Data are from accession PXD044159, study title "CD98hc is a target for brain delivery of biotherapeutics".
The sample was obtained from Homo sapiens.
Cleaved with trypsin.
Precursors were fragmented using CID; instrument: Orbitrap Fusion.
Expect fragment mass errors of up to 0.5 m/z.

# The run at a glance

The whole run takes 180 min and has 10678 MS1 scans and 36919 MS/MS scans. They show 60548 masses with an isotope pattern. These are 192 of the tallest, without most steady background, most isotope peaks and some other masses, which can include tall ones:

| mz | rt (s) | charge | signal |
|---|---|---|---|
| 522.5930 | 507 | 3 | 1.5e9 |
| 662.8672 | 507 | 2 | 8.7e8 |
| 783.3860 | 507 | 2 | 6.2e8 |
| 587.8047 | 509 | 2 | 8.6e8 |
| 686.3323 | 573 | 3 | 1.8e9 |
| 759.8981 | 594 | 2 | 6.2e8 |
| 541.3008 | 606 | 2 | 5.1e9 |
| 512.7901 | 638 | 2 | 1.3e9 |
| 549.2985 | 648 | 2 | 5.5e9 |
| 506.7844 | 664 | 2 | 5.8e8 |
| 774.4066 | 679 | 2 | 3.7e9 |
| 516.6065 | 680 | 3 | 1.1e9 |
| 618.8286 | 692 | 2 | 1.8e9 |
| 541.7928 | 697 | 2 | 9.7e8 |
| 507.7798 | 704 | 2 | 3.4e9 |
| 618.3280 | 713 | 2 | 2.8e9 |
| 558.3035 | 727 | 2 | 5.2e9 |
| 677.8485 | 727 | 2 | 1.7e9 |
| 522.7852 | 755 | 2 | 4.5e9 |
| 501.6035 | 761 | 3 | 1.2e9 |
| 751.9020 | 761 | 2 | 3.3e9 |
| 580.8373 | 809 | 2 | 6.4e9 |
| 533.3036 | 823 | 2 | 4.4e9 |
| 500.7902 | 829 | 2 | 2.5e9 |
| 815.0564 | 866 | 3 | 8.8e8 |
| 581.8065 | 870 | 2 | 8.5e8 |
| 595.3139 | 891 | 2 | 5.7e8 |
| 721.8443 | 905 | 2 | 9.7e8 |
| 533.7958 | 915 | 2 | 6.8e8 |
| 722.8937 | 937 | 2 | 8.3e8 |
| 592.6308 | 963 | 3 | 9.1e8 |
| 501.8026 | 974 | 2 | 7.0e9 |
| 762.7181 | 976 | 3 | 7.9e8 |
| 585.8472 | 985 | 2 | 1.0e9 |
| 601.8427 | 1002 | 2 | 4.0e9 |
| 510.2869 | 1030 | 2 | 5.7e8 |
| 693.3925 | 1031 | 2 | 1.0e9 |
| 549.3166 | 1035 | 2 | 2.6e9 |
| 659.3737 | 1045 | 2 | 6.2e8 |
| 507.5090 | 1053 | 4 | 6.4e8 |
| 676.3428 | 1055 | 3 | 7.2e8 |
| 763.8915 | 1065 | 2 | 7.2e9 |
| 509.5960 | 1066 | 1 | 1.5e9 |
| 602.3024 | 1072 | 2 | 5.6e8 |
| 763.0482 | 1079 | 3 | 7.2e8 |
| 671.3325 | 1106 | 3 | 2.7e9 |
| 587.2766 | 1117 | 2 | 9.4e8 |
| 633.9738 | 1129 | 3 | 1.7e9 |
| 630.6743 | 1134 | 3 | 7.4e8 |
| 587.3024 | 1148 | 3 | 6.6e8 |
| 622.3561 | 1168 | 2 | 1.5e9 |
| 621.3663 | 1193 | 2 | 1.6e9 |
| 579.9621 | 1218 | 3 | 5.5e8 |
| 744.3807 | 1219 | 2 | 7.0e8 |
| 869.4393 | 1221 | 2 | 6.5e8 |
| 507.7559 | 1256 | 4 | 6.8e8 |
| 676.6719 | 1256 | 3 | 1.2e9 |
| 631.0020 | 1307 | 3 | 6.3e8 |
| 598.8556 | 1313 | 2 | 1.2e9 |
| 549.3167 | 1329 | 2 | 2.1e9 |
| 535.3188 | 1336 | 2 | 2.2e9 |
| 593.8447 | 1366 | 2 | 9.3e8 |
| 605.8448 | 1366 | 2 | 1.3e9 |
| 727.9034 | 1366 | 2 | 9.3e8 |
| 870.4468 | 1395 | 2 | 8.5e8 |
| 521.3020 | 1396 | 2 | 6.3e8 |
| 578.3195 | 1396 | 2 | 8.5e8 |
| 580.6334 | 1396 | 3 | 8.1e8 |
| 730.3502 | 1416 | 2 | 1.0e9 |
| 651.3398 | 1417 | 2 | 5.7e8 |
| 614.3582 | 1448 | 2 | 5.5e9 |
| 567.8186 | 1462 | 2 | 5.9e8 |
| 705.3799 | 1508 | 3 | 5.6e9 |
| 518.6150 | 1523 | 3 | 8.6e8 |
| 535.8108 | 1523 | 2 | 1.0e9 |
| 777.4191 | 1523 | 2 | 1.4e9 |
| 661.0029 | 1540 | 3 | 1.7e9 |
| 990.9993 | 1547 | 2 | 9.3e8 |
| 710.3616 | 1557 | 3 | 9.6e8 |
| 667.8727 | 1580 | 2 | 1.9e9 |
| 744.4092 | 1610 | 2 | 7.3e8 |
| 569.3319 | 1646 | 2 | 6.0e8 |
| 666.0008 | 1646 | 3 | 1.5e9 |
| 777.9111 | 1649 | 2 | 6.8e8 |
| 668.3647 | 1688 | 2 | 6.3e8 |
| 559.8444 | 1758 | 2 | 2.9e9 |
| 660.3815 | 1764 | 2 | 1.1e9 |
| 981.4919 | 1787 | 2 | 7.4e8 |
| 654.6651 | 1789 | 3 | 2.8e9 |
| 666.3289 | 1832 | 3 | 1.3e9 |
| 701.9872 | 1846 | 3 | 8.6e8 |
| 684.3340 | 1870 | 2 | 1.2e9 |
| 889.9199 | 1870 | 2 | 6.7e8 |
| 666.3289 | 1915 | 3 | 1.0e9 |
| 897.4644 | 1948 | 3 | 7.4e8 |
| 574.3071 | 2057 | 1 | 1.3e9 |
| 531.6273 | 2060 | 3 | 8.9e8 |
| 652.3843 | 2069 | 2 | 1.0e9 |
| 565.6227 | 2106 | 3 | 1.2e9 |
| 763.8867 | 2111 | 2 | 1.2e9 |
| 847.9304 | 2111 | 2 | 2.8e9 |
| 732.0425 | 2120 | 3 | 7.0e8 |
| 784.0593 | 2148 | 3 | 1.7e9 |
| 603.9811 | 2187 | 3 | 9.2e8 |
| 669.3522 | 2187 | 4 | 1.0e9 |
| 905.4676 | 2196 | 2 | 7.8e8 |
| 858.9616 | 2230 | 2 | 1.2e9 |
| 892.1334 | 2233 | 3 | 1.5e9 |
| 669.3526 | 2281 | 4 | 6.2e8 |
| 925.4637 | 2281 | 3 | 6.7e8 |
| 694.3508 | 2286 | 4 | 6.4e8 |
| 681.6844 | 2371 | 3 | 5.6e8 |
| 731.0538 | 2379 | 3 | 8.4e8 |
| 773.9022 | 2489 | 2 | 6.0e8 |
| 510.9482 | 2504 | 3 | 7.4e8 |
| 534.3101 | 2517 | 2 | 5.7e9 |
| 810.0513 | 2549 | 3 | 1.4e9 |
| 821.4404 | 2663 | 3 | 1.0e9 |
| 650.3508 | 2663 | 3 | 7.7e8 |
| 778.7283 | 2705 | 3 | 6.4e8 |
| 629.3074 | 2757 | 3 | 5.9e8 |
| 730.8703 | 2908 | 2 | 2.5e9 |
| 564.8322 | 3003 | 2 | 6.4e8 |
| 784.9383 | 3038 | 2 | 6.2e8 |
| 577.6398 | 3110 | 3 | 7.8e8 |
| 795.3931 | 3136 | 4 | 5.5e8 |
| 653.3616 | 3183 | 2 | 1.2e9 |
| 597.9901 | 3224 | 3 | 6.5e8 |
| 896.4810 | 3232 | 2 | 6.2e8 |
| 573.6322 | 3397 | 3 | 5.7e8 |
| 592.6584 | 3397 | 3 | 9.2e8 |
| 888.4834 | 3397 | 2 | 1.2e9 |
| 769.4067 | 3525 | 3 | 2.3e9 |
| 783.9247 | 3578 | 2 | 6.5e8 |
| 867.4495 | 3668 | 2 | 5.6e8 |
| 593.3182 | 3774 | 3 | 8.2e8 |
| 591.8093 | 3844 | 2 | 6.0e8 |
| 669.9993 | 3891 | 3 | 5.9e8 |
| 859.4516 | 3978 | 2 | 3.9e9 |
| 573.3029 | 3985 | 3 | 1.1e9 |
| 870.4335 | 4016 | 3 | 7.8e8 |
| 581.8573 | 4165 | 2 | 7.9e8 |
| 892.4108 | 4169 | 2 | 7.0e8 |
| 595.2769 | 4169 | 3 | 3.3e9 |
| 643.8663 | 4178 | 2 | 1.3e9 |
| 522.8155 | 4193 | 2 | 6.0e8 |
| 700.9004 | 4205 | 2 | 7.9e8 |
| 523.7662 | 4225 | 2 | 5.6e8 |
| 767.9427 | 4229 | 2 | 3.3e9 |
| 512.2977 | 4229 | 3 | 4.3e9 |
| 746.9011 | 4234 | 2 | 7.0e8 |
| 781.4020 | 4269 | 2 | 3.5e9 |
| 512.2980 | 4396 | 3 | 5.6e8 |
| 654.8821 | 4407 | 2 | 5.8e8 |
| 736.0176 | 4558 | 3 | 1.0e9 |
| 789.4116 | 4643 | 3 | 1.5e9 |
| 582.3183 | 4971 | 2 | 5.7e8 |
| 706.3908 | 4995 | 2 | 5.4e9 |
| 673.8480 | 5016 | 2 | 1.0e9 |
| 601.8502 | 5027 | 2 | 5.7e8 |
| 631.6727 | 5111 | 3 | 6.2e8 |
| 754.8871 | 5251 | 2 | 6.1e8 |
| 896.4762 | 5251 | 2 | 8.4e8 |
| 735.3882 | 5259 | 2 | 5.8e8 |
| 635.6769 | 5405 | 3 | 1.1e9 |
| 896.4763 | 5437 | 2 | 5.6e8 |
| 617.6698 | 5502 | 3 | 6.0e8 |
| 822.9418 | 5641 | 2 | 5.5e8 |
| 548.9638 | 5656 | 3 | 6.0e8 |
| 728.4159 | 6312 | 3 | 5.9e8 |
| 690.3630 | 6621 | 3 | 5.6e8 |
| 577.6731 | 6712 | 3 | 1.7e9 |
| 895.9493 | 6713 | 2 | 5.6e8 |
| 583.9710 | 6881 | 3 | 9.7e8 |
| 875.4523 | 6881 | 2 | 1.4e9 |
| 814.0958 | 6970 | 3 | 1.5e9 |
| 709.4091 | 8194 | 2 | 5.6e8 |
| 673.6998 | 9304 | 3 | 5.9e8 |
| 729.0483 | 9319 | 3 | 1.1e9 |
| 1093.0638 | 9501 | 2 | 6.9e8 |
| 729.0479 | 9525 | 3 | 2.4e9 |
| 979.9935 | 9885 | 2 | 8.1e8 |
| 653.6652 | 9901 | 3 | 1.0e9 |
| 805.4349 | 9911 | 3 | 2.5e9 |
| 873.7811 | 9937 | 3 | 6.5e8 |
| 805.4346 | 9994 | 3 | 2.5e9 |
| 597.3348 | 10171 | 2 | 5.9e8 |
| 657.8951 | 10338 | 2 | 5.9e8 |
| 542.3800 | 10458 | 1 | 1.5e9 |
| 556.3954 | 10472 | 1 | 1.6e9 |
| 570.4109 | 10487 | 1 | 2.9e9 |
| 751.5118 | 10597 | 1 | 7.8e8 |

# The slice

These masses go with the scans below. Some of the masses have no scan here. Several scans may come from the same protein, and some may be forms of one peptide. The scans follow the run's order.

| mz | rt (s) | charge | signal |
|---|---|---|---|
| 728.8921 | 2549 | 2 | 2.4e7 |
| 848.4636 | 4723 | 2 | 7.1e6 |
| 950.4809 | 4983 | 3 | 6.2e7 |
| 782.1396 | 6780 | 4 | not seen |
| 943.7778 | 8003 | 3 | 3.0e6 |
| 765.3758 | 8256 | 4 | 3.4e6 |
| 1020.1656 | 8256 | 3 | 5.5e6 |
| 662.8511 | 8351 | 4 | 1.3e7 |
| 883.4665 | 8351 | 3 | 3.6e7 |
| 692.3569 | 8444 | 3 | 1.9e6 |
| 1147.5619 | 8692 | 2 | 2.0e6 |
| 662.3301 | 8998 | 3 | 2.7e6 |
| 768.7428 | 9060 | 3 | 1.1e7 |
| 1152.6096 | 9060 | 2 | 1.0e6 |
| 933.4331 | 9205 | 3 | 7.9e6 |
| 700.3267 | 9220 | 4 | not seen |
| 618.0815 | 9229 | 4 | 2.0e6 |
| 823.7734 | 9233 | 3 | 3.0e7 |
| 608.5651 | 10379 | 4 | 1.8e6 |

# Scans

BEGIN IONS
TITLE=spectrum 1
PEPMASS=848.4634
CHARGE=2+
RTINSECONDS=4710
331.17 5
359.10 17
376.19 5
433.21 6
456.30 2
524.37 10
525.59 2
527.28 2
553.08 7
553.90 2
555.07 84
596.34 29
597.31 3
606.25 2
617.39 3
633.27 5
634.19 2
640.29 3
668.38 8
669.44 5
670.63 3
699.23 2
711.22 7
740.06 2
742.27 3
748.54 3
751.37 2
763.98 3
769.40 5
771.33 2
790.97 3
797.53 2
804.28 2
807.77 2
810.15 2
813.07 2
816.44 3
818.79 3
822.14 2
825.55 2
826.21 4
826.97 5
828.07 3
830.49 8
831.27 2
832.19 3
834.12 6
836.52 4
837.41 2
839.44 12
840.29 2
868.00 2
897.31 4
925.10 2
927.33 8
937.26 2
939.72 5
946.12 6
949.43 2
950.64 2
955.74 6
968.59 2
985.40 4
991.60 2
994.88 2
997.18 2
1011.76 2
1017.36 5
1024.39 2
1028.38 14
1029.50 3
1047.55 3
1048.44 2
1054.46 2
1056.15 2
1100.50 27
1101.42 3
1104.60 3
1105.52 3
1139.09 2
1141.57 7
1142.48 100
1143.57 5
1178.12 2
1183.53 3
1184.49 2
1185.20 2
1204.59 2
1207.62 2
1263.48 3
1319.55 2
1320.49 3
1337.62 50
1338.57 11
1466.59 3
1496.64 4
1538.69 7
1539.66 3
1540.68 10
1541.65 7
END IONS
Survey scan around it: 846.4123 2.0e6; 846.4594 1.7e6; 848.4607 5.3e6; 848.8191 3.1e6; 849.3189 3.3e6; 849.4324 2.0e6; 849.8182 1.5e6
Candidate: [+229.1629]-EPVLTSEDYGK[+229.1629]
Confidence: 99%
Source protein: Spectrin alpha chain, erythrocytic 1 (SPTA1, P02549)
Ion assignments: 331.17 is a1+; 359.10 is b1+; 376.19 is y1+; 433.21 is y2+; 527.28 is a3+; 555.07 is b3+; 596.34 is y3+; 597.31 is y3+ M+1; 640.29 is a4+; 668.38 is b4+; 711.22 is y4+; 751.37 is b5-H2O+; 769.40 is b5+; 839.44 is parent-H2O++; 927.33 is y6+; 985.40 is b7+; 1028.38 is y7+; 1029.50 is y7+ M+1; 1100.50 is b8+; 1101.42 is b8+ M+1; 1141.57 is y8+; 1263.48 is b9+; 1320.49 is b10+; 1337.62 is y10+; 1338.57 is y10+ M+1

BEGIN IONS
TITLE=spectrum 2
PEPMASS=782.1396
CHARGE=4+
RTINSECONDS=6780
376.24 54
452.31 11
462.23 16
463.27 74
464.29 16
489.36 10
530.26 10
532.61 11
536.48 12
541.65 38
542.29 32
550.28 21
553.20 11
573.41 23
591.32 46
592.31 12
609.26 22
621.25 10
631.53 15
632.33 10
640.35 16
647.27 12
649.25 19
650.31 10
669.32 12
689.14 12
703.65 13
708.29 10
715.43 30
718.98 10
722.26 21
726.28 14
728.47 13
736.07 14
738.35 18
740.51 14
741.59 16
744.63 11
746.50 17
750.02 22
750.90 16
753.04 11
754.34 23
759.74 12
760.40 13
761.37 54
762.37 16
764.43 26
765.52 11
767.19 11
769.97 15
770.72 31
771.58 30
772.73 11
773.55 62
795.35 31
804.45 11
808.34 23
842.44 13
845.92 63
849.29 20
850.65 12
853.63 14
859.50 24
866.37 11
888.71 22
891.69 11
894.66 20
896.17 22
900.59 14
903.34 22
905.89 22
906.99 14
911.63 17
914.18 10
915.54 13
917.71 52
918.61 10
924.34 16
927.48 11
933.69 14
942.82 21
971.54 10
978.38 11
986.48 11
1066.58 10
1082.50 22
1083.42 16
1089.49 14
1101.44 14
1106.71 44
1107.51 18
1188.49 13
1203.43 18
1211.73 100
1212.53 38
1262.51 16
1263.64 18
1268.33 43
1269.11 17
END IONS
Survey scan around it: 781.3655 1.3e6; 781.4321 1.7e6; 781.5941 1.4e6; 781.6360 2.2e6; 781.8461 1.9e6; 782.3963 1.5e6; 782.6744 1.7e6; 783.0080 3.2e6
Candidate: VVEVNQYANEC[+57.0215]AEENHPDLPLIQSK[+229.1629]
Confidence: 98%
Source protein: Spectrin alpha chain, erythrocytic 1 (SPTA1, P02549)
Ion assignments: 376.24 is y1+; 463.27 is y2+; 464.29 is y2+ M+1; 591.32 is y3+; 592.31 is y3+ M+1; 669.32 is b6+; 903.34 is b8+; 1106.71 is b19++; 1211.73 is b21++; 1268.33 is b22++

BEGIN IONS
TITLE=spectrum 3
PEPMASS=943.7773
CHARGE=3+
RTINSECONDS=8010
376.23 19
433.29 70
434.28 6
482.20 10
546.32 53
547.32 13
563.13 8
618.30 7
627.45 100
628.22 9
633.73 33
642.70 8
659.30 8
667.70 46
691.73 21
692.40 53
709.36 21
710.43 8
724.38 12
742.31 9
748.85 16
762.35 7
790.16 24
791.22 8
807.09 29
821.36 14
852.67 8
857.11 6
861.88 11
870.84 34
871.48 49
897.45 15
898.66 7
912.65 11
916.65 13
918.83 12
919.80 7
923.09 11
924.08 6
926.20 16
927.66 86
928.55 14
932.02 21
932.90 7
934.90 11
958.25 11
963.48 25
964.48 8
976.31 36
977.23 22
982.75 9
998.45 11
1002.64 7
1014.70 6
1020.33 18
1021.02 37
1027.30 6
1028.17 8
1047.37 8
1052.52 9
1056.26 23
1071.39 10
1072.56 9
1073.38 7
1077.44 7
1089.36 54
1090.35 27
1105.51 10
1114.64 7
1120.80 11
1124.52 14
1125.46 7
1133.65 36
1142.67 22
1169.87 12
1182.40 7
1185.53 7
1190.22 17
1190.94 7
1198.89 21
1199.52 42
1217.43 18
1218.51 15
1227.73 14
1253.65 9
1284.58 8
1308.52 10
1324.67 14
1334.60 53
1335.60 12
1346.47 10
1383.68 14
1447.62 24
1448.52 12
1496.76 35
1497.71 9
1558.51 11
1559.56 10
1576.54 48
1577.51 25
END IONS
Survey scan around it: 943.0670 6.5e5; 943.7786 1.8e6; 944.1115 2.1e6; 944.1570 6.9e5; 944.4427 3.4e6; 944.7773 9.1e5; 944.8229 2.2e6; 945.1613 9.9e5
Candidate: DTEDEEAWIQETEPSATSTYLGK[+229.1629]
Confidence: 99%
Source protein: Spectrin alpha chain, erythrocytic 1 (SPTA1, P02549)
Ion assignments: 376.23 is y1+; 433.29 is y2+; 434.28 is y2+ M+1; 546.32 is y3+; 547.32 is y3+ M+1; 627.45 is y10++; 691.73 is y11++; 709.36 is y4+; 710.43 is y4+ M+1; 724.38 is b12++; 742.31 is y12++; 790.16 is b7+; 791.22 is b7+ M+1; 807.09 is y13++; 870.84 is y14++; 897.45 is y6+; 916.65 is b16++; 927.66 is y15++; 958.25 is b8-H2O+; 976.31 is b8+; 977.23 is b8+ M+1; 998.45 is y7+; 1021.02 is y16++; 1056.26 is y17++; 1071.39 is b9-H2O+; 1089.36 is b9+; 1090.35 is b9+ M+1; 1120.80 is y18++; 1133.65 is b20-H2O++; 1142.67 is b20++; 1185.53 is y19++; 1198.89 is b21++; 1217.43 is b10+; 1218.51 is b10+ M+1; 1227.73 is b22++; 1253.65 is y10+; 1346.47 is b11+; 1447.62 is b12+; 1448.52 is b12+ M+1; 1576.54 is b13+; 1577.51 is b13+ M+1

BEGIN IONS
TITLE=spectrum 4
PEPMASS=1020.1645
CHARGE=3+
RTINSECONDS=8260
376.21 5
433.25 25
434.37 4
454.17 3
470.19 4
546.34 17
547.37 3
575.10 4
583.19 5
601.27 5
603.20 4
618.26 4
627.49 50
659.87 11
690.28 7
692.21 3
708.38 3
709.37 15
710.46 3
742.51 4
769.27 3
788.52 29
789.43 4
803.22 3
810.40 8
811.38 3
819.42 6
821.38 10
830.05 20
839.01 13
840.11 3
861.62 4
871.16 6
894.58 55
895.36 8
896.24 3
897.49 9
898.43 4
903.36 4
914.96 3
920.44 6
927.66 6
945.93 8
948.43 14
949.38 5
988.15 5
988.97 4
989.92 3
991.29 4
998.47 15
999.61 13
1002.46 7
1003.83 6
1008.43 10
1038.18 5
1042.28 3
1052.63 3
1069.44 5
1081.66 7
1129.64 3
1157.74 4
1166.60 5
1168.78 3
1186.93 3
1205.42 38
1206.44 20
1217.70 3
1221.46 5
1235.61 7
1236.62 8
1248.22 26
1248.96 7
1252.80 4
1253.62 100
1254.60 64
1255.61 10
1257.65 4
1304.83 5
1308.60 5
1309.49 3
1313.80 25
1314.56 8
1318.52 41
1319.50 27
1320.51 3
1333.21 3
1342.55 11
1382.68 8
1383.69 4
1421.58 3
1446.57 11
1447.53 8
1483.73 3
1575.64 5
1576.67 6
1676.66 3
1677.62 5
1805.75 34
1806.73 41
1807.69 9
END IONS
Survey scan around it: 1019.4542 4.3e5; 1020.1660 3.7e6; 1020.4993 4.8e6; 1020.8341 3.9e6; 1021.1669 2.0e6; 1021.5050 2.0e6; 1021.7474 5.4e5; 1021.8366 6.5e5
Relative to scan 3, the neutral mass is about 229.16 Da heavier. Recurring here: that scan's y3+, y4+, y6+, y7+, y10+, y10++, y12++ and y15++. Moved by the same mass: that scan's b8+ to 1205.42, b9+ to 1318.52, b10+ to 1446.57, b11+ to 1575.64, b12+ to 1676.66.
Candidate: [+229.1629]-DTEDEEAWIQETEPSATSTYLGK[+229.1629]
Confidence: 99%
Source protein: Spectrin alpha chain, erythrocytic 1 (SPTA1, P02549)
Ion assignments: 376.21 is y1+; 433.25 is y2+; 434.37 is y2+ M+1; 546.34 is y3+; 547.37 is y3+ M+1; 627.49 is y10++; 659.87 is b9++; 690.28 is b4+; 709.37 is y4+; 710.46 is y4+ M+1; 742.51 is y12++; 788.52 is b11++; 810.40 is y5+; 811.38 is y5+ M+1; 819.42 is b5+; 830.05 is b12-H2O++; 839.01 is b12++; 894.58 is b13-H2O++; 897.49 is y6+; 898.43 is y6+ M+1; 903.36 is b13++; 927.66 is y15++; 948.43 is b6+; 949.38 is b6+ M+1; 998.47 is y7+; 1205.42 is b8+; 1206.44 is b8+ M+1; 1235.61 is y10-H2O+; 1236.62 is y10-NH3+; 1248.22 is b20-H2O++; 1253.62 is y10+; 1254.60 is y10+ M+1; 1313.80 is b21++; 1318.52 is b9+; 1319.50 is b9+ M+1; 1342.55 is b22++; 1382.68 is y11+; 1383.69 is y11+ M+1; 1446.57 is b10+; 1447.53 is b10+ M+1; 1483.73 is y12+; 1575.64 is b11+; 1576.67 is b11+ M+1; 1676.66 is b12+; 1805.75 is b13+; 1806.73 is b13+ M+1

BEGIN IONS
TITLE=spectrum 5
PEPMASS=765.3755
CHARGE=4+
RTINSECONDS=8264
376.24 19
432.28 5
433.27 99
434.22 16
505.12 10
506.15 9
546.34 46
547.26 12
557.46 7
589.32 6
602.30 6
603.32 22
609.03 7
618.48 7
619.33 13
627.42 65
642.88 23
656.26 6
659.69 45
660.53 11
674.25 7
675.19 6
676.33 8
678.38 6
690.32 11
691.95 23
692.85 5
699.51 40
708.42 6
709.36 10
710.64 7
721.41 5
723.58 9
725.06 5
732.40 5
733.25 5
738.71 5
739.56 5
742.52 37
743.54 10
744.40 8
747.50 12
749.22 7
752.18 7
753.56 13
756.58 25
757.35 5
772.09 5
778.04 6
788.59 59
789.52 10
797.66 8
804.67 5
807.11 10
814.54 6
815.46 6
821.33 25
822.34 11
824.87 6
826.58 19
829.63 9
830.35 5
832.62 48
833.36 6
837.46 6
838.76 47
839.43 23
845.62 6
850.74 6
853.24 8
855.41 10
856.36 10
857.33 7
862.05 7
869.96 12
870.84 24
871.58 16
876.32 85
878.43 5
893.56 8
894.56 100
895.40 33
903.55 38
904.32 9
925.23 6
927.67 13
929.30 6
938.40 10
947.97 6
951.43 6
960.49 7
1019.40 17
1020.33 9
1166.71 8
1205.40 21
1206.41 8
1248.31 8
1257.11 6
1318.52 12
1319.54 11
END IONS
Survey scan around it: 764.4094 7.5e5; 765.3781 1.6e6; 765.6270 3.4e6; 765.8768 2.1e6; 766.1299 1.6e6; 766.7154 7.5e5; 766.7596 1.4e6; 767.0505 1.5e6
Same neutral mass as scan 4, at another charge and at about the same time. The peaks in common include scan 4's b13++, y1+, y2+, y3+, y4+, y10++, y12++ and y15++.
Candidate: [+229.1629]-DTEDEEAWIQETEPSATSTYLGK[+229.1629]
Confidence: 99%
Source protein: Spectrin alpha chain, erythrocytic 1 (SPTA1, P02549)
Ion assignments: 376.24 is y1+; 433.27 is y2+; 434.22 is y2+ M+1; 546.34 is y3+; 627.42 is y10++; 690.32 is b4+; 691.95 is y11++; 709.36 is y4+; 742.52 is y12++; 788.59 is b11++; 807.11 is y13++; 838.76 is b12++; 870.84 is y14++; 894.56 is b13-H2O++; 903.55 is b13++; 927.67 is y15++; 1019.40 is b7+; 1020.33 is b7+ M+1; 1205.40 is b8+; 1206.41 is b8+ M+1; 1257.11 is b20++; 1318.52 is b9+; 1319.54 is b9+ M+1

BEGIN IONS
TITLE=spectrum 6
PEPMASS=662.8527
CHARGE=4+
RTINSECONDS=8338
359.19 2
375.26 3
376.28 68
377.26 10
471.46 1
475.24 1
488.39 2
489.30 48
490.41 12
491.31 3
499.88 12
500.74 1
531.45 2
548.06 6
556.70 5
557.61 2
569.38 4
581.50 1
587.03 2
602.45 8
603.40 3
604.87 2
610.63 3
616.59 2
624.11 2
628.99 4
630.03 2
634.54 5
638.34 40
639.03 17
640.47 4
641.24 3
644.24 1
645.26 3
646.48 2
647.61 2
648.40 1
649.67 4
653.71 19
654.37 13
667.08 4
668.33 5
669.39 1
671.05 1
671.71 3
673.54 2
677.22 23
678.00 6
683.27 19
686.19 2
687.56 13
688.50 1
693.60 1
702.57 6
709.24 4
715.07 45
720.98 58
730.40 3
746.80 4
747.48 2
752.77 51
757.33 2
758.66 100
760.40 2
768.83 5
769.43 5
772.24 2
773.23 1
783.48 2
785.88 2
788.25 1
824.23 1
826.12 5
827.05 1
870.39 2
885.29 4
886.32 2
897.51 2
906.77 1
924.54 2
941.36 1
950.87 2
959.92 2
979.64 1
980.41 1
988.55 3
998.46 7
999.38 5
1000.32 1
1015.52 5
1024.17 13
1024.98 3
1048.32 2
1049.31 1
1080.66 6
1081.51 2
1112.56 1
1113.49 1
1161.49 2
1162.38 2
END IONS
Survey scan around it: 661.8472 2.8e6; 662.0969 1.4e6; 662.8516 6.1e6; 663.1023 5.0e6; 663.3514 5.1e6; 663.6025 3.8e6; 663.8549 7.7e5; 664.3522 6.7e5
Candidate: [+229.1629]-EPIVDNTNYGADEEAAGALLK[+229.1629]
Confidence: 99%
Source protein: Spectrin alpha chain, erythrocytic 1 (SPTA1, P02549)
Ion assignments: 376.28 is y1+; 377.26 is y1+ M+1; 489.30 is y2+; 490.41 is y2+ M+1; 499.88 is b7++; 569.38 is b3+; 602.45 is y3+; 603.40 is y3+ M+1; 638.34 is b9++; 668.33 is b4+; 669.39 is b4+ M+1; 673.54 is y4+; 687.56 is y12++; 730.40 is y5+; 826.12 is y14++; 988.55 is b17++; 998.46 is b7+; 999.38 is b7+ M+1; 1024.17 is b18++; 1080.66 is b19++

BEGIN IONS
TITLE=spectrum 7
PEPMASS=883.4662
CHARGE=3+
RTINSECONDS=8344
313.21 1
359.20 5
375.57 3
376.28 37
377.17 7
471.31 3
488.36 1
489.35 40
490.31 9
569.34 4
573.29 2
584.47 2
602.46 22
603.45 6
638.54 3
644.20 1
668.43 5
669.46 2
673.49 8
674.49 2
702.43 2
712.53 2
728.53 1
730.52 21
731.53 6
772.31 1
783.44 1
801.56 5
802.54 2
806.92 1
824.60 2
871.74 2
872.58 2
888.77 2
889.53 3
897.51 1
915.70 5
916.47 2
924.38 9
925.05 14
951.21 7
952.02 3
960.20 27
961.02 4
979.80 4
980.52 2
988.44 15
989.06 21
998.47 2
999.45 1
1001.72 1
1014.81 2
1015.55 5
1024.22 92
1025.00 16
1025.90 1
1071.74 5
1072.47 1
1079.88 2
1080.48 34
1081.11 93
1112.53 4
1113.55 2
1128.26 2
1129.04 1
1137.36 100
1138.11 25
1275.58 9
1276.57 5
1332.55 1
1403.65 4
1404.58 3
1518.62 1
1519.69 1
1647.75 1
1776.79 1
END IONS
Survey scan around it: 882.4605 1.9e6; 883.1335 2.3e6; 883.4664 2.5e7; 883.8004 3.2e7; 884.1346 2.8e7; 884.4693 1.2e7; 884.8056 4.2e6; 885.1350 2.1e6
Same neutral mass as scan 6, at another charge and at about the same time. Shared peaks include scan 6's b17++, b18++, b19++, y1+, y2+, y3+, y4+ and y5+.
Candidate: [+229.1629]-EPIVDNTNYGADEEAAGALLK[+229.1629]
Confidence: 99%
Source protein: Spectrin alpha chain, erythrocytic 1 (SPTA1, P02549)
Ion assignments: 359.20 is b1+; 376.28 is y1+; 377.17 is y1+ M+1; 471.31 is y2-H2O+; 489.35 is y2+; 490.31 is y2+ M+1; 569.34 is b3+; 602.46 is y3+; 603.45 is y3+ M+1; 668.43 is b4+; 669.46 is b4+ M+1; 673.49 is y4+; 674.49 is y4+ M+1; 730.52 is y5+; 731.53 is y5+ M+1; 801.56 is y6+; 802.54 is y6+ M+1; 872.58 is y7+; 897.51 is b6+; 924.38 is b15++ or y16-H2O++; 960.20 is b16++; 980.52 is b7-H2O+; 988.44 is b17++; 998.47 is b7+; 999.45 is b7+ M+1; 1024.22 is b18++; 1071.74 is b19-H2O++; 1080.48 is b19++; 1112.53 is b8+; 1113.55 is b8+ M+1; 1137.36 is b20++; 1275.58 is b9+; 1276.57 is b9+ M+1; 1403.65 is b11+; 1404.58 is b11+ M+1; 1647.75 is b13+; 1776.79 is b14+

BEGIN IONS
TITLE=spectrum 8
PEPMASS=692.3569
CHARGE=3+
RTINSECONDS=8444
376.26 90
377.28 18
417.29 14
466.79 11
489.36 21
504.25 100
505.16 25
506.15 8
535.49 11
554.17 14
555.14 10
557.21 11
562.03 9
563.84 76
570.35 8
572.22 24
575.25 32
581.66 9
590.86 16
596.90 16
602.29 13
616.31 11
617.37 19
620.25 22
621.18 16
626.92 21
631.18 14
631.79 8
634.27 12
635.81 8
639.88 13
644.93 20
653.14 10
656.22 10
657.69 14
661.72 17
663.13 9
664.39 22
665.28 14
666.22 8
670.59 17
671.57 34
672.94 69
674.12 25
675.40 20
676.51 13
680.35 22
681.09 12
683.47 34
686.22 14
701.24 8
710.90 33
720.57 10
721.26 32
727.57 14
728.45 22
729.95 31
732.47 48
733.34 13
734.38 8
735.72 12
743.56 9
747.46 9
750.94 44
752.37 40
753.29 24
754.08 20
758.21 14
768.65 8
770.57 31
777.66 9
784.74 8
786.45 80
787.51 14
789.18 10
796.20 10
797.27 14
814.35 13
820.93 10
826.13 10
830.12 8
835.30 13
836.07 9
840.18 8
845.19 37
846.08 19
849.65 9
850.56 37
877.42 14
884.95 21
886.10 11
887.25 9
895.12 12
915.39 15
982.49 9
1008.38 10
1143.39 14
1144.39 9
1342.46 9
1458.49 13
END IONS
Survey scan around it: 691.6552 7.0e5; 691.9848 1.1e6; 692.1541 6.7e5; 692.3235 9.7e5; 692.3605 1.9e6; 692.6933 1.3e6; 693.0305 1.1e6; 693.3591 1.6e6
Candidate: AENTGVELDDVWELQK[+229.1629]
Confidence: 99%
Source protein: Spectrin alpha chain, erythrocytic 1 (SPTA1, P02549)
Ion assignments: 376.26 is y1+; 377.28 is y1+ M+1; 504.25 is y2+; 505.16 is y2+ M+1; 554.17 is b6-H2O+; 572.22 is b6+ or b11++; 617.37 is y3+; 631.79 is y8++; 701.24 is b7+; 728.45 is y4-H2O+; 729.95 is b13++; 752.37 is y10++; 786.45 is b14++; 814.35 is b8+; 850.56 is b15++; 1143.39 is b11+; 1144.39 is b11+ M+1; 1458.49 is b13+

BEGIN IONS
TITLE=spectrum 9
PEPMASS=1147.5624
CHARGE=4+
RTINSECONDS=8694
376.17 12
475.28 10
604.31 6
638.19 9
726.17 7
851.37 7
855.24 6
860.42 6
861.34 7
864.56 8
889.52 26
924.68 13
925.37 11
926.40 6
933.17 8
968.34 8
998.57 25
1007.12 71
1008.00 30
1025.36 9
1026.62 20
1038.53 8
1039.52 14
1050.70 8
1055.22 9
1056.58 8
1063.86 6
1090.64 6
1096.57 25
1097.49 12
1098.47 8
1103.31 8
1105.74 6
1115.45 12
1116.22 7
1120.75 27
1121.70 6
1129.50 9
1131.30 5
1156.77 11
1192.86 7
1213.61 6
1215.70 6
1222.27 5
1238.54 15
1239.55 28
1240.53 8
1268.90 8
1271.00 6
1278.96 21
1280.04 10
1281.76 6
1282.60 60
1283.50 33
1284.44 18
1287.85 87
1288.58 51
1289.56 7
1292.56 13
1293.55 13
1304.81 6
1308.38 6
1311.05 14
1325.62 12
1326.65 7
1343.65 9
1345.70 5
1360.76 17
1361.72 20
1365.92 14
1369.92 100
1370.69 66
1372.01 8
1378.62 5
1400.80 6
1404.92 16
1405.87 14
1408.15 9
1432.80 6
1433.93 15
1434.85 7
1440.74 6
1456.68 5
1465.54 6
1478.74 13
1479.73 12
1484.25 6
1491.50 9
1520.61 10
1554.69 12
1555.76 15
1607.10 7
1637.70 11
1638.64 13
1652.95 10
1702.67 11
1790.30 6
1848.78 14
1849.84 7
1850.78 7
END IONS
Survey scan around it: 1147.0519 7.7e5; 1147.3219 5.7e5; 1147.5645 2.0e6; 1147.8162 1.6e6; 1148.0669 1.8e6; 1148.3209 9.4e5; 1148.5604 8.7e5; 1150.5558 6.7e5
Candidate: [+229.1629]-QPPGSEEAAGEPVQN[+0.9840]GAPEEEQLPPESSYSLLAENSYVK[+229.1629]
Confidence: 50%
Close rivals: [+229.1629]-Q[+0.9840]PPGSEEAAGEPVQNGAPEEEQLPPESSYSLLAENSYVK[+229.1629], 25%; [+229.1629]-QPPGSEEAAGEPVQ[+0.9840]NGAPEEEQLPPESSYSLLAENSYVK[+229.1629], 5%
The peaks do not settle the modification site.
Source protein: AP-3 complex subunit delta-1 (AP3D1, O14617)
Ion assignments for the first candidate: 376.17 is y1+; 475.28 is y2+; 638.19 is y3+; 968.34 is y6+; 1007.12 is y16++; 1025.36 is b8+; 1038.53 is b19++; 1039.52 is y7+; 1096.57 is b9+; 1097.49 is b9+ M+1; 1103.31 is b20++; 1282.60 is b11+; 1283.50 is b11+ M+1; 1287.85 is b23++; 1360.76 is y22-H2O++; 1361.72 is b12-H2O+; 1369.92 is y22++; 1433.93 is y24++; 1440.74 is b26-H2O++; 1478.74 is b13+; 1479.73 is b13+ M+1; 1484.25 is b27-H2O++; 1491.50 is y25++; 1555.76 is y26++; 1652.95 is b30-H2O++

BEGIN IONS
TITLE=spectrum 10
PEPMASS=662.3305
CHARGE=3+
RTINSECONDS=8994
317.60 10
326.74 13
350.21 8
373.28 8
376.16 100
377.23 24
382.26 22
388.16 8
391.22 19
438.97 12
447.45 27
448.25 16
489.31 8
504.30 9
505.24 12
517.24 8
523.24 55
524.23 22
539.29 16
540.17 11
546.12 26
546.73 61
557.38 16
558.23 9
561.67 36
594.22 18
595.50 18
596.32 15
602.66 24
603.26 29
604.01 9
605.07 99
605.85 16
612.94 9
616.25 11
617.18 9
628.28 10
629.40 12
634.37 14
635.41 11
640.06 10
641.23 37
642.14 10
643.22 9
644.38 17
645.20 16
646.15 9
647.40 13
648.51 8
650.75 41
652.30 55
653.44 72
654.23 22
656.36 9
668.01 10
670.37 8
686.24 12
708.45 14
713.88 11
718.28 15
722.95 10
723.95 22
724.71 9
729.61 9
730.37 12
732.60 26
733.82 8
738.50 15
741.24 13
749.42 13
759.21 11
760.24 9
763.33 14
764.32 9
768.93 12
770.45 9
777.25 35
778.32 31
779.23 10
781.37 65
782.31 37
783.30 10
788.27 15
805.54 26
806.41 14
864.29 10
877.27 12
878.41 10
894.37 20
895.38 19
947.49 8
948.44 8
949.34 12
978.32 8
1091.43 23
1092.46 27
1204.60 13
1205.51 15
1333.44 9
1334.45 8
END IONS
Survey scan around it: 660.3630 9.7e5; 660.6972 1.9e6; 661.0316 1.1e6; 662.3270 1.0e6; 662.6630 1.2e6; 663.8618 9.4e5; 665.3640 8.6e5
Candidate: C[+57.0215]SDSTLLSNLLEEM[+15.9949]K[+229.1629]
Confidence: 99%
Source protein: AP-3 complex subunit delta-1 (AP3D1, O14617)
Ion assignments: 376.16 is y1+; 377.23 is y1+ M+1; 505.24 is y2-H2O+; 523.24 is y2+; 524.23 is y2+ M+1; 546.73 is b10++; 561.67 is y7++; 602.66 is b11++; 605.07 is y8++; 652.30 is y3+; 763.33 is y4-H2O+; 777.25 is b7+; 781.37 is y4+; 782.31 is y4+ M+1; 805.54 is b14++; 864.29 is b8+; 894.37 is y5+; 978.32 is b9+; 1091.43 is b10+; 1204.60 is b11+

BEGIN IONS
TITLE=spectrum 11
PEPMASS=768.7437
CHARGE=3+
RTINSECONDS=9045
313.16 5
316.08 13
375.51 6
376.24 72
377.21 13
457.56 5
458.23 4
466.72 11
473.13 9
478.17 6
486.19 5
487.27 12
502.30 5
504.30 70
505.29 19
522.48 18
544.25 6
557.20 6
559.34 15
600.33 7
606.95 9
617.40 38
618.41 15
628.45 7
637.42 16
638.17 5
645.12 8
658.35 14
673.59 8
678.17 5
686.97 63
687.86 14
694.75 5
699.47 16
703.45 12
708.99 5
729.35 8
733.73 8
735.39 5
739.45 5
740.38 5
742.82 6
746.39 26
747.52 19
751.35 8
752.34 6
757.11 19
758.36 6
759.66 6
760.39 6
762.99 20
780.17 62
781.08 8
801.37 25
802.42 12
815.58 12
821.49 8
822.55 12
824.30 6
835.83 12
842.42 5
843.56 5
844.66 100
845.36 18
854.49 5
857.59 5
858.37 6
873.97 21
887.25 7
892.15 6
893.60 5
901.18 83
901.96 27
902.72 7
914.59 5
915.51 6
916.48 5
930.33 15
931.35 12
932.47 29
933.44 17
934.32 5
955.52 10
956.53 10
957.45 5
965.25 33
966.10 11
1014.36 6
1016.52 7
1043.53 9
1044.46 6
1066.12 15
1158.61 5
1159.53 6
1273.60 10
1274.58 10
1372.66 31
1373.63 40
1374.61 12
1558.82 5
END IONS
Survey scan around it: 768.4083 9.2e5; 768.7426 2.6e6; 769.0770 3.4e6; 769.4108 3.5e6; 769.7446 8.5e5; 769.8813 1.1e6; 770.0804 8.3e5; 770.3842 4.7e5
Against scan 8, the neutral mass is about 229.16 Da heavier. Recurring here: scan 8's y1+, y2+ and y3+. Moved by the same mass, divided by the ion's charge: scan 8's b7+ to 930.33, b8+ to 1043.53, b11+ to 1372.66, b13++ to 844.66, b14++ to 901.18.
Candidate: [+229.1629]-AENTGVELDDVWELQK[+229.1629]
Confidence: 99%
Source protein: Spectrin alpha chain, erythrocytic 1 (SPTA1, P02549)
Ion assignments: 376.24 is y1+; 377.21 is y1+ M+1; 466.72 is y5++; 487.27 is y2-NH3+; 504.30 is y2+; 505.29 is y2+ M+1; 522.48 is b8++; 544.25 is b3+; 600.33 is y3-NH3+; 617.40 is y3+; 618.41 is y3+ M+1; 637.42 is b10++; 686.97 is b11++; 729.35 is y4-NH3+; 746.39 is y4+; 762.99 is parent-H2O+++; 780.17 is b12++; 801.37 is b6+; 802.42 is b6+ M+1; 821.49 is y12-H2O++; 844.66 is b13++; 901.18 is b14++; 915.51 is y5-NH3+; 930.33 is b7+; 931.35 is b7+ M+1; 932.47 is y5+; 933.44 is y5+ M+1; 965.25 is b15++; 1043.53 is b8+; 1044.46 is b8+ M+1; 1158.61 is b9+; 1273.60 is b10+; 1274.58 is b10+ M+1; 1372.66 is b11+; 1558.82 is b12+

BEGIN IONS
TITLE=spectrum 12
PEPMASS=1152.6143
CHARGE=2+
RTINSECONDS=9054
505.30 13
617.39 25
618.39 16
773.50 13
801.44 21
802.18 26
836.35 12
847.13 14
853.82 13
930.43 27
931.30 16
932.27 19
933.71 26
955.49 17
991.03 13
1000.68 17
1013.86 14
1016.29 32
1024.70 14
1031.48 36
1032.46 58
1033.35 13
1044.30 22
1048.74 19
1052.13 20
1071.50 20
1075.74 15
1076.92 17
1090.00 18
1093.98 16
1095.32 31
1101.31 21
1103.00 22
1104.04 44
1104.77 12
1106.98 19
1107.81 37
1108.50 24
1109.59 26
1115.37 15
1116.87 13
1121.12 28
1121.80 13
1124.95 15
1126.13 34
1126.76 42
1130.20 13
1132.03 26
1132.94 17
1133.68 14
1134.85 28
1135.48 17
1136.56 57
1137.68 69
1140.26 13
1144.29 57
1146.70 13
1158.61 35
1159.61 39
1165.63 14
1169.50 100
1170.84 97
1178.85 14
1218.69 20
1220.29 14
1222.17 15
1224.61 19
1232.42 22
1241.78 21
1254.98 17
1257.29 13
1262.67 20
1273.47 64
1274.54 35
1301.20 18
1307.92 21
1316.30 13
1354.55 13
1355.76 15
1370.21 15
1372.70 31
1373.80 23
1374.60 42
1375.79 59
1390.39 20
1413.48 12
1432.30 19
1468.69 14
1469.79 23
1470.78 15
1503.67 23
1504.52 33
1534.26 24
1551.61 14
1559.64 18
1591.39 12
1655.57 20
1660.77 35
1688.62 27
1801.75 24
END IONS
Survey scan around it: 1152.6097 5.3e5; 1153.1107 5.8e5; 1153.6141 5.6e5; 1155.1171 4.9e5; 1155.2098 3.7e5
Same neutral mass as scan 11, in a different charge state and at about the same time. Shared peaks include scan 11's b6+, b7+, b9+, b10+, b11+ and y3+.
Candidate: [+229.1629]-AENTGVELDDVWELQK[+229.1629]
Confidence: 90%
Source protein: Spectrin alpha chain, erythrocytic 1 (SPTA1, P02549)
Ion assignments: 617.39 is y3+; 801.44 is b6+; 930.43 is b7+; 931.30 is b7+ M+1; 1031.48 is y6+; 1158.61 is b9+; 1273.47 is b10+; 1274.54 is b10+ M+1; 1354.55 is b11-H2O+; 1372.70 is b11+; 1373.80 is b11+ M+1; 1374.60 is y9+; 1503.67 is y10+

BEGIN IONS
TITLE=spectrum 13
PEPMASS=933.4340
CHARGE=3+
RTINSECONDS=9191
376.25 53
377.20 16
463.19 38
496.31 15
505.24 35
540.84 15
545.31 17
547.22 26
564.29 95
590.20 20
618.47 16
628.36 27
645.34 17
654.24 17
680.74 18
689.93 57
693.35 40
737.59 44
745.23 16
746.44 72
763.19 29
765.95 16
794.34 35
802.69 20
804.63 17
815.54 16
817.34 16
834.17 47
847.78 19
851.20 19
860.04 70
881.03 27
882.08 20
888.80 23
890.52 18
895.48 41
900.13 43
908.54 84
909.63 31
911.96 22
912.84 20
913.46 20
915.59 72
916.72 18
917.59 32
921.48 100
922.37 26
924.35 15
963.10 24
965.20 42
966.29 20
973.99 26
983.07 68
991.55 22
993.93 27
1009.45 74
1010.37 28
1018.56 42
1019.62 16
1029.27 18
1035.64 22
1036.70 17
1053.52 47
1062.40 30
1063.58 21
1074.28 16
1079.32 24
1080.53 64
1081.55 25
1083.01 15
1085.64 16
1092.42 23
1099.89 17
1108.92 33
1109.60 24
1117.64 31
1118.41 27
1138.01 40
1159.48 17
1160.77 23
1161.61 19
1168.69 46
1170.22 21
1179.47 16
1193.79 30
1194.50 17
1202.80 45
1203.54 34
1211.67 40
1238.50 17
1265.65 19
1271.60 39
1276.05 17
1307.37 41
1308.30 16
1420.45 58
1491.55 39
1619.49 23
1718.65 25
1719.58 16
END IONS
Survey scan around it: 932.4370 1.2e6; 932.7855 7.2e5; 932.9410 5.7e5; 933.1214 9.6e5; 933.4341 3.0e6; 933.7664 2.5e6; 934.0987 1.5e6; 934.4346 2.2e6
Candidate: NDDDSSEAMNDILAQVATNTETSK[+229.1629]
Confidence: 99%
Source protein: AP-1 complex subunit gamma-1 (AP1G1, O43747)
Ion assignments: 376.25 is y1+; 377.20 is y1+ M+1; 463.19 is y2+; 505.24 is y7++; 540.84 is y8++; 547.22 is y3-NH3+ or b5+; 564.29 is y3+; 654.24 is b12++ or y10++; 689.93 is y11++; 693.35 is y4+; 745.23 is b7-H2O+; 746.44 is y12++ or b14++; 763.19 is b7+; 794.34 is y5+; 834.17 is b8+; 860.04 is b16++; 895.48 is b17++; 908.54 is y6+; 909.63 is y6+ M+1; 917.59 is y15++; 965.20 is b9+; 966.29 is b9+ M+1; 983.07 is y16++; 993.93 is b19-H2O++; 1009.45 is y7+; 1010.37 is y7+ M+1; 1018.56 is y17++; 1053.52 is b20++; 1079.32 is b10+; 1080.53 is y8+; 1081.55 is y8+ M+1; 1083.01 is y18++; 1108.92 is b21-H2O++; 1159.48 is b22-H2O++; 1168.69 is b22++; 1170.22 is y20++; 1179.47 is y9+; 1276.05 is y22-H2O++; 1307.37 is b12+; 1308.30 is b12+ M+1; 1420.45 is b13+; 1491.55 is b14+; 1619.49 is b15+; 1718.65 is b16+; 1719.58 is b16+ M+1

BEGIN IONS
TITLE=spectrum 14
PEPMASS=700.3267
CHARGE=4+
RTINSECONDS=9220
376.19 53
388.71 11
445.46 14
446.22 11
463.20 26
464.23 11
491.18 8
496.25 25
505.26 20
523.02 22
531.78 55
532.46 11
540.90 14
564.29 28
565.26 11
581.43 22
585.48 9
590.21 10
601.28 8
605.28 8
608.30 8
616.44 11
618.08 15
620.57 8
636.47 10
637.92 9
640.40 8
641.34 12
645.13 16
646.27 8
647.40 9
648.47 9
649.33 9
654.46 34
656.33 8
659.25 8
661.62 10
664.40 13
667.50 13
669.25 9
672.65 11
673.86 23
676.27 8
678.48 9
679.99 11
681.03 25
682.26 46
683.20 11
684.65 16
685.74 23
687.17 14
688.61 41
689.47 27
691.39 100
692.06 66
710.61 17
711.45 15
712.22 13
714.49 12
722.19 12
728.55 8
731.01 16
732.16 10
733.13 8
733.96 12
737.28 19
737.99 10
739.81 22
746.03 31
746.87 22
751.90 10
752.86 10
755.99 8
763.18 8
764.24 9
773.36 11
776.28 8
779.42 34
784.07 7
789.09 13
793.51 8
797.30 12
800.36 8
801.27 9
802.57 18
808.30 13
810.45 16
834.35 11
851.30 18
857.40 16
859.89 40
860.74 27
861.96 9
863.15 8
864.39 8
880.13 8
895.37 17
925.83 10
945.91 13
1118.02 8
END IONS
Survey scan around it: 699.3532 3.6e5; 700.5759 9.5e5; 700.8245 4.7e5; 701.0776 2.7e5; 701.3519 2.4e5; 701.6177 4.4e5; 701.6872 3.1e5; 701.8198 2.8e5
The same neutral mass as scan 13, in a different charge state and at about the same time. Shared peaks include that scan's b7+, b8+, b16++, b17++, y1+, y2+ and y3+.
Candidate: NDDDSSEAMNDILAQVATNTETSK[+229.1629]
Confidence: 99%
Source protein: AP-1 complex subunit gamma-1 (AP1G1, O43747)
Ion assignments: 376.19 is y1+; 463.20 is y2+; 464.23 is y2+ M+1; 564.29 is y3+; 565.26 is y3+ M+1; 654.46 is b12++ or y10++; 763.18 is b7+; 810.45 is b15++; 834.35 is b8+; 859.89 is b16++; 895.37 is b17++; 945.91 is b18++

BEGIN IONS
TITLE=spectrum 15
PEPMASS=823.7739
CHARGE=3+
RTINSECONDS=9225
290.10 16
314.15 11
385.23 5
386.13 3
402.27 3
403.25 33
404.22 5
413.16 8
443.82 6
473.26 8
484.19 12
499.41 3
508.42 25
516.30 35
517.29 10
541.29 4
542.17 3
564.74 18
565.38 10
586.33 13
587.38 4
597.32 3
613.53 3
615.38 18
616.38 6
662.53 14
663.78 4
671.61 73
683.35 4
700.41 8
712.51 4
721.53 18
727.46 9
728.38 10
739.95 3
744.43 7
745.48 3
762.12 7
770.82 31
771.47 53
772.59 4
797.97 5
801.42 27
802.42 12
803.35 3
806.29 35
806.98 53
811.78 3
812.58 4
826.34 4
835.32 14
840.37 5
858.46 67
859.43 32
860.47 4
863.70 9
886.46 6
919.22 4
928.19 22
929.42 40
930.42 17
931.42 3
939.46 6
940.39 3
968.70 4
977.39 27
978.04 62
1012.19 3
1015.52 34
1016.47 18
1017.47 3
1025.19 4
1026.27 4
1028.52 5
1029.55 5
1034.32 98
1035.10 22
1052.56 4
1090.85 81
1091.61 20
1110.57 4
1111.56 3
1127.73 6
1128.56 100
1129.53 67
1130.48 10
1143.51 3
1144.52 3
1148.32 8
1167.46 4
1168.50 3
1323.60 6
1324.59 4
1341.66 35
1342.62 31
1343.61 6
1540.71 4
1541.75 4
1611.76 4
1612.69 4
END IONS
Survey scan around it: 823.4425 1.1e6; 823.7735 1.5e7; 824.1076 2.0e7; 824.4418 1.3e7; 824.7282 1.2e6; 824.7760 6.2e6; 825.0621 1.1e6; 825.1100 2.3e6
Candidate: [+229.1629]-TAAINADELPTDVAGGEVLLDR
Confidence: 99%
Source protein: Spectrin alpha chain, erythrocytic 1 (SPTA1, P02549)
Ion assignments: 290.10 is y2+; 402.27 is b2+; 403.25 is y3+; 404.22 is y3+ M+1; 473.26 is b3+; 508.42 is b8++; 516.30 is y4+; 517.29 is y4+ M+1; 586.33 is b4+; 587.38 is b4+ M+1; 597.32 is y5-H2O+; 615.38 is y5+; 616.38 is y5+ M+1; 662.53 is y13-H2O++; 671.61 is y13++; 683.35 is b5-NH3+; 700.41 is b5+; 721.53 is b12++; 728.38 is y14++; 744.43 is y6+; 745.48 is y6+ M+1; 770.82 is b13++; 771.47 is b6+; 772.59 is b6+ M+1; 801.42 is y7+; 802.42 is y7+ M+1; 806.29 is b14++; 835.32 is b15++; 858.46 is y8+; 859.43 is y8+ M+1; 863.70 is b16++; 886.46 is b7+; 928.19 is b17++; 929.42 is y9+; 930.42 is y9+ M+1; 977.39 is b18++; 1015.52 is b8+; 1016.47 is b8+ M+1; 1028.52 is y10+; 1034.32 is b19++ or y20++; 1090.85 is b20++; 1110.57 is b9-H2O+; 1128.56 is b9+; 1129.53 is b9+ M+1; 1143.51 is y11+; 1144.52 is y11+ M+1; 1341.66 is y13+; 1342.62 is y13+ M+1; 1540.71 is b13+; 1541.75 is b13+ M+1; 1611.76 is b14+; 1612.69 is b14+ M+1

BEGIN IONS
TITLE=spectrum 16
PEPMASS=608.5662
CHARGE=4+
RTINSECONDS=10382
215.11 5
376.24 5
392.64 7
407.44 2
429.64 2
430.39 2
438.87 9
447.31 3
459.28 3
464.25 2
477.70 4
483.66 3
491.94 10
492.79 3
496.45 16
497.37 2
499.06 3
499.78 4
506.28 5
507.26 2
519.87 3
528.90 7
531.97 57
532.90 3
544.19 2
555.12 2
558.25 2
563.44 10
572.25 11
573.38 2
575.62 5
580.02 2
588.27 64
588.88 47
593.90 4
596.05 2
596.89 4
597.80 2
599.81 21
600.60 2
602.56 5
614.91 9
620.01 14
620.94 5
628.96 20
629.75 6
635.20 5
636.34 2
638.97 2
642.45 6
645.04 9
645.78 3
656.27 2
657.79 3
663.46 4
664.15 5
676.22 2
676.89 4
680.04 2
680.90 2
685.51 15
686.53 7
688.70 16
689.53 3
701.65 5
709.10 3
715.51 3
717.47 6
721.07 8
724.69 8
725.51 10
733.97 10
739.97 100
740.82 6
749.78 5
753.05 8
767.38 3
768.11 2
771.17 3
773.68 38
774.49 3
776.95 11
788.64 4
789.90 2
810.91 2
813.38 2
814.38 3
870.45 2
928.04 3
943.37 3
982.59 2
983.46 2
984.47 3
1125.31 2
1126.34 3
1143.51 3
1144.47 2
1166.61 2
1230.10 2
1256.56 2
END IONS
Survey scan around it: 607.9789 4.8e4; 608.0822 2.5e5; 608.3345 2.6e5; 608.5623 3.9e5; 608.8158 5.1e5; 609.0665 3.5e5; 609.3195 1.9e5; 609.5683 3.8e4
Candidate: ITDLEHFAESLIADEHYAK[+229.1629]
Confidence: 99%
Source protein: Spectrin alpha chain, erythrocytic 1 (SPTA1, P02549)
Ion assignments: 215.11 is b2+; 376.24 is y1+; 438.87 is y5++; 447.31 is y2+; 496.45 is y6++ or y11-H2O+++; 531.97 is y7++; 563.44 is b10-H2O++; 572.25 is b5+ or b10++; 588.27 is y8++; 614.91 is y14-H2O+++; 620.01 is b11-H2O++; 628.96 is b11++; 645.04 is y9++; 685.51 is b12++; 688.70 is y10++; 733.97 is y17-H2O+++; 739.97 is y17+++; 753.05 is y11++; 773.68 is y18+++; 1143.51 is b10+; 1144.47 is b10+ M+1; 1256.56 is b11+

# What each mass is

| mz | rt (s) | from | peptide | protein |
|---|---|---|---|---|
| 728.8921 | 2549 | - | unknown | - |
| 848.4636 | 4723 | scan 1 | [+229.1629]-EPVLTSEDYGK[+229.1629] | SPTA1 |
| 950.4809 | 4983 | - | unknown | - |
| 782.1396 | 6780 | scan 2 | VVEVNQYANEC[+57.0215]AEENHPDLPLIQSK[+229.1629] | SPTA1 |
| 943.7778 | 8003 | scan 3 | DTEDEEAWIQETEPSATSTYLGK[+229.1629] | SPTA1 |
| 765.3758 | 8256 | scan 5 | [+229.1629]-DTEDEEAWIQETEPSATSTYLGK[+229.1629] | SPTA1 |
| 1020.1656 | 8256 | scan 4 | [+229.1629]-DTEDEEAWIQETEPSATSTYLGK[+229.1629] | SPTA1 |
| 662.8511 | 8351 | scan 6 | [+229.1629]-EPIVDNTNYGADEEAAGALLK[+229.1629] | SPTA1 |
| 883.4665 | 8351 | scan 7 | [+229.1629]-EPIVDNTNYGADEEAAGALLK[+229.1629] | SPTA1 |
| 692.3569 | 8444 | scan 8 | AENTGVELDDVWELQK[+229.1629] | SPTA1 |
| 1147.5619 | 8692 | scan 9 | [+229.1629]-QPPGSEEAAGEPVQN[+0.9840]GAPEEEQLPPESSYSLLAENSYVK[+229.1629] (site uncertain) | AP3D1 |
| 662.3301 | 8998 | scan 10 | C[+57.0215]SDSTLLSNLLEEM[+15.9949]K[+229.1629] | AP3D1 |
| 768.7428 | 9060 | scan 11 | [+229.1629]-AENTGVELDDVWELQK[+229.1629] | SPTA1 |
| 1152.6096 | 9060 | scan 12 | [+229.1629]-AENTGVELDDVWELQK[+229.1629] | SPTA1 |
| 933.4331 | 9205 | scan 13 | NDDDSSEAMNDILAQVATNTETSK[+229.1629] | AP1G1 |
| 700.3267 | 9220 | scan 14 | NDDDSSEAMNDILAQVATNTETSK[+229.1629] | AP1G1 |
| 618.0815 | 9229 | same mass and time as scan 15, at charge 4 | [+229.1629]-TAAINADELPTDVAGGEVLLDR | SPTA1 |
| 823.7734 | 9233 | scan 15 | [+229.1629]-TAAINADELPTDVAGGEVLLDR | SPTA1 |
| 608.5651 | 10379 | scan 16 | ITDLEHFAESLIADEHYAK[+229.1629] | SPTA1 |

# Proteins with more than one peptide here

- Scans 1, 2, 3, 4, 5, 6, 7, 8, 11, 12, 15 and 16: 7 peptides of Spectrin alpha chain, erythrocytic 1 (SPTA1, P02549). These scans cover residues 214-238, 284-294, 390-411, 801-823, 919-939, 1103-1118 and 1450-1468 of its 2419 residues.
- Scans 9 and 10: 2 peptides of AP-3 complex subunit delta-1 (AP3D1, O14617). These scans cover residues 894-932 and 1133-1147 of its 1153 residues.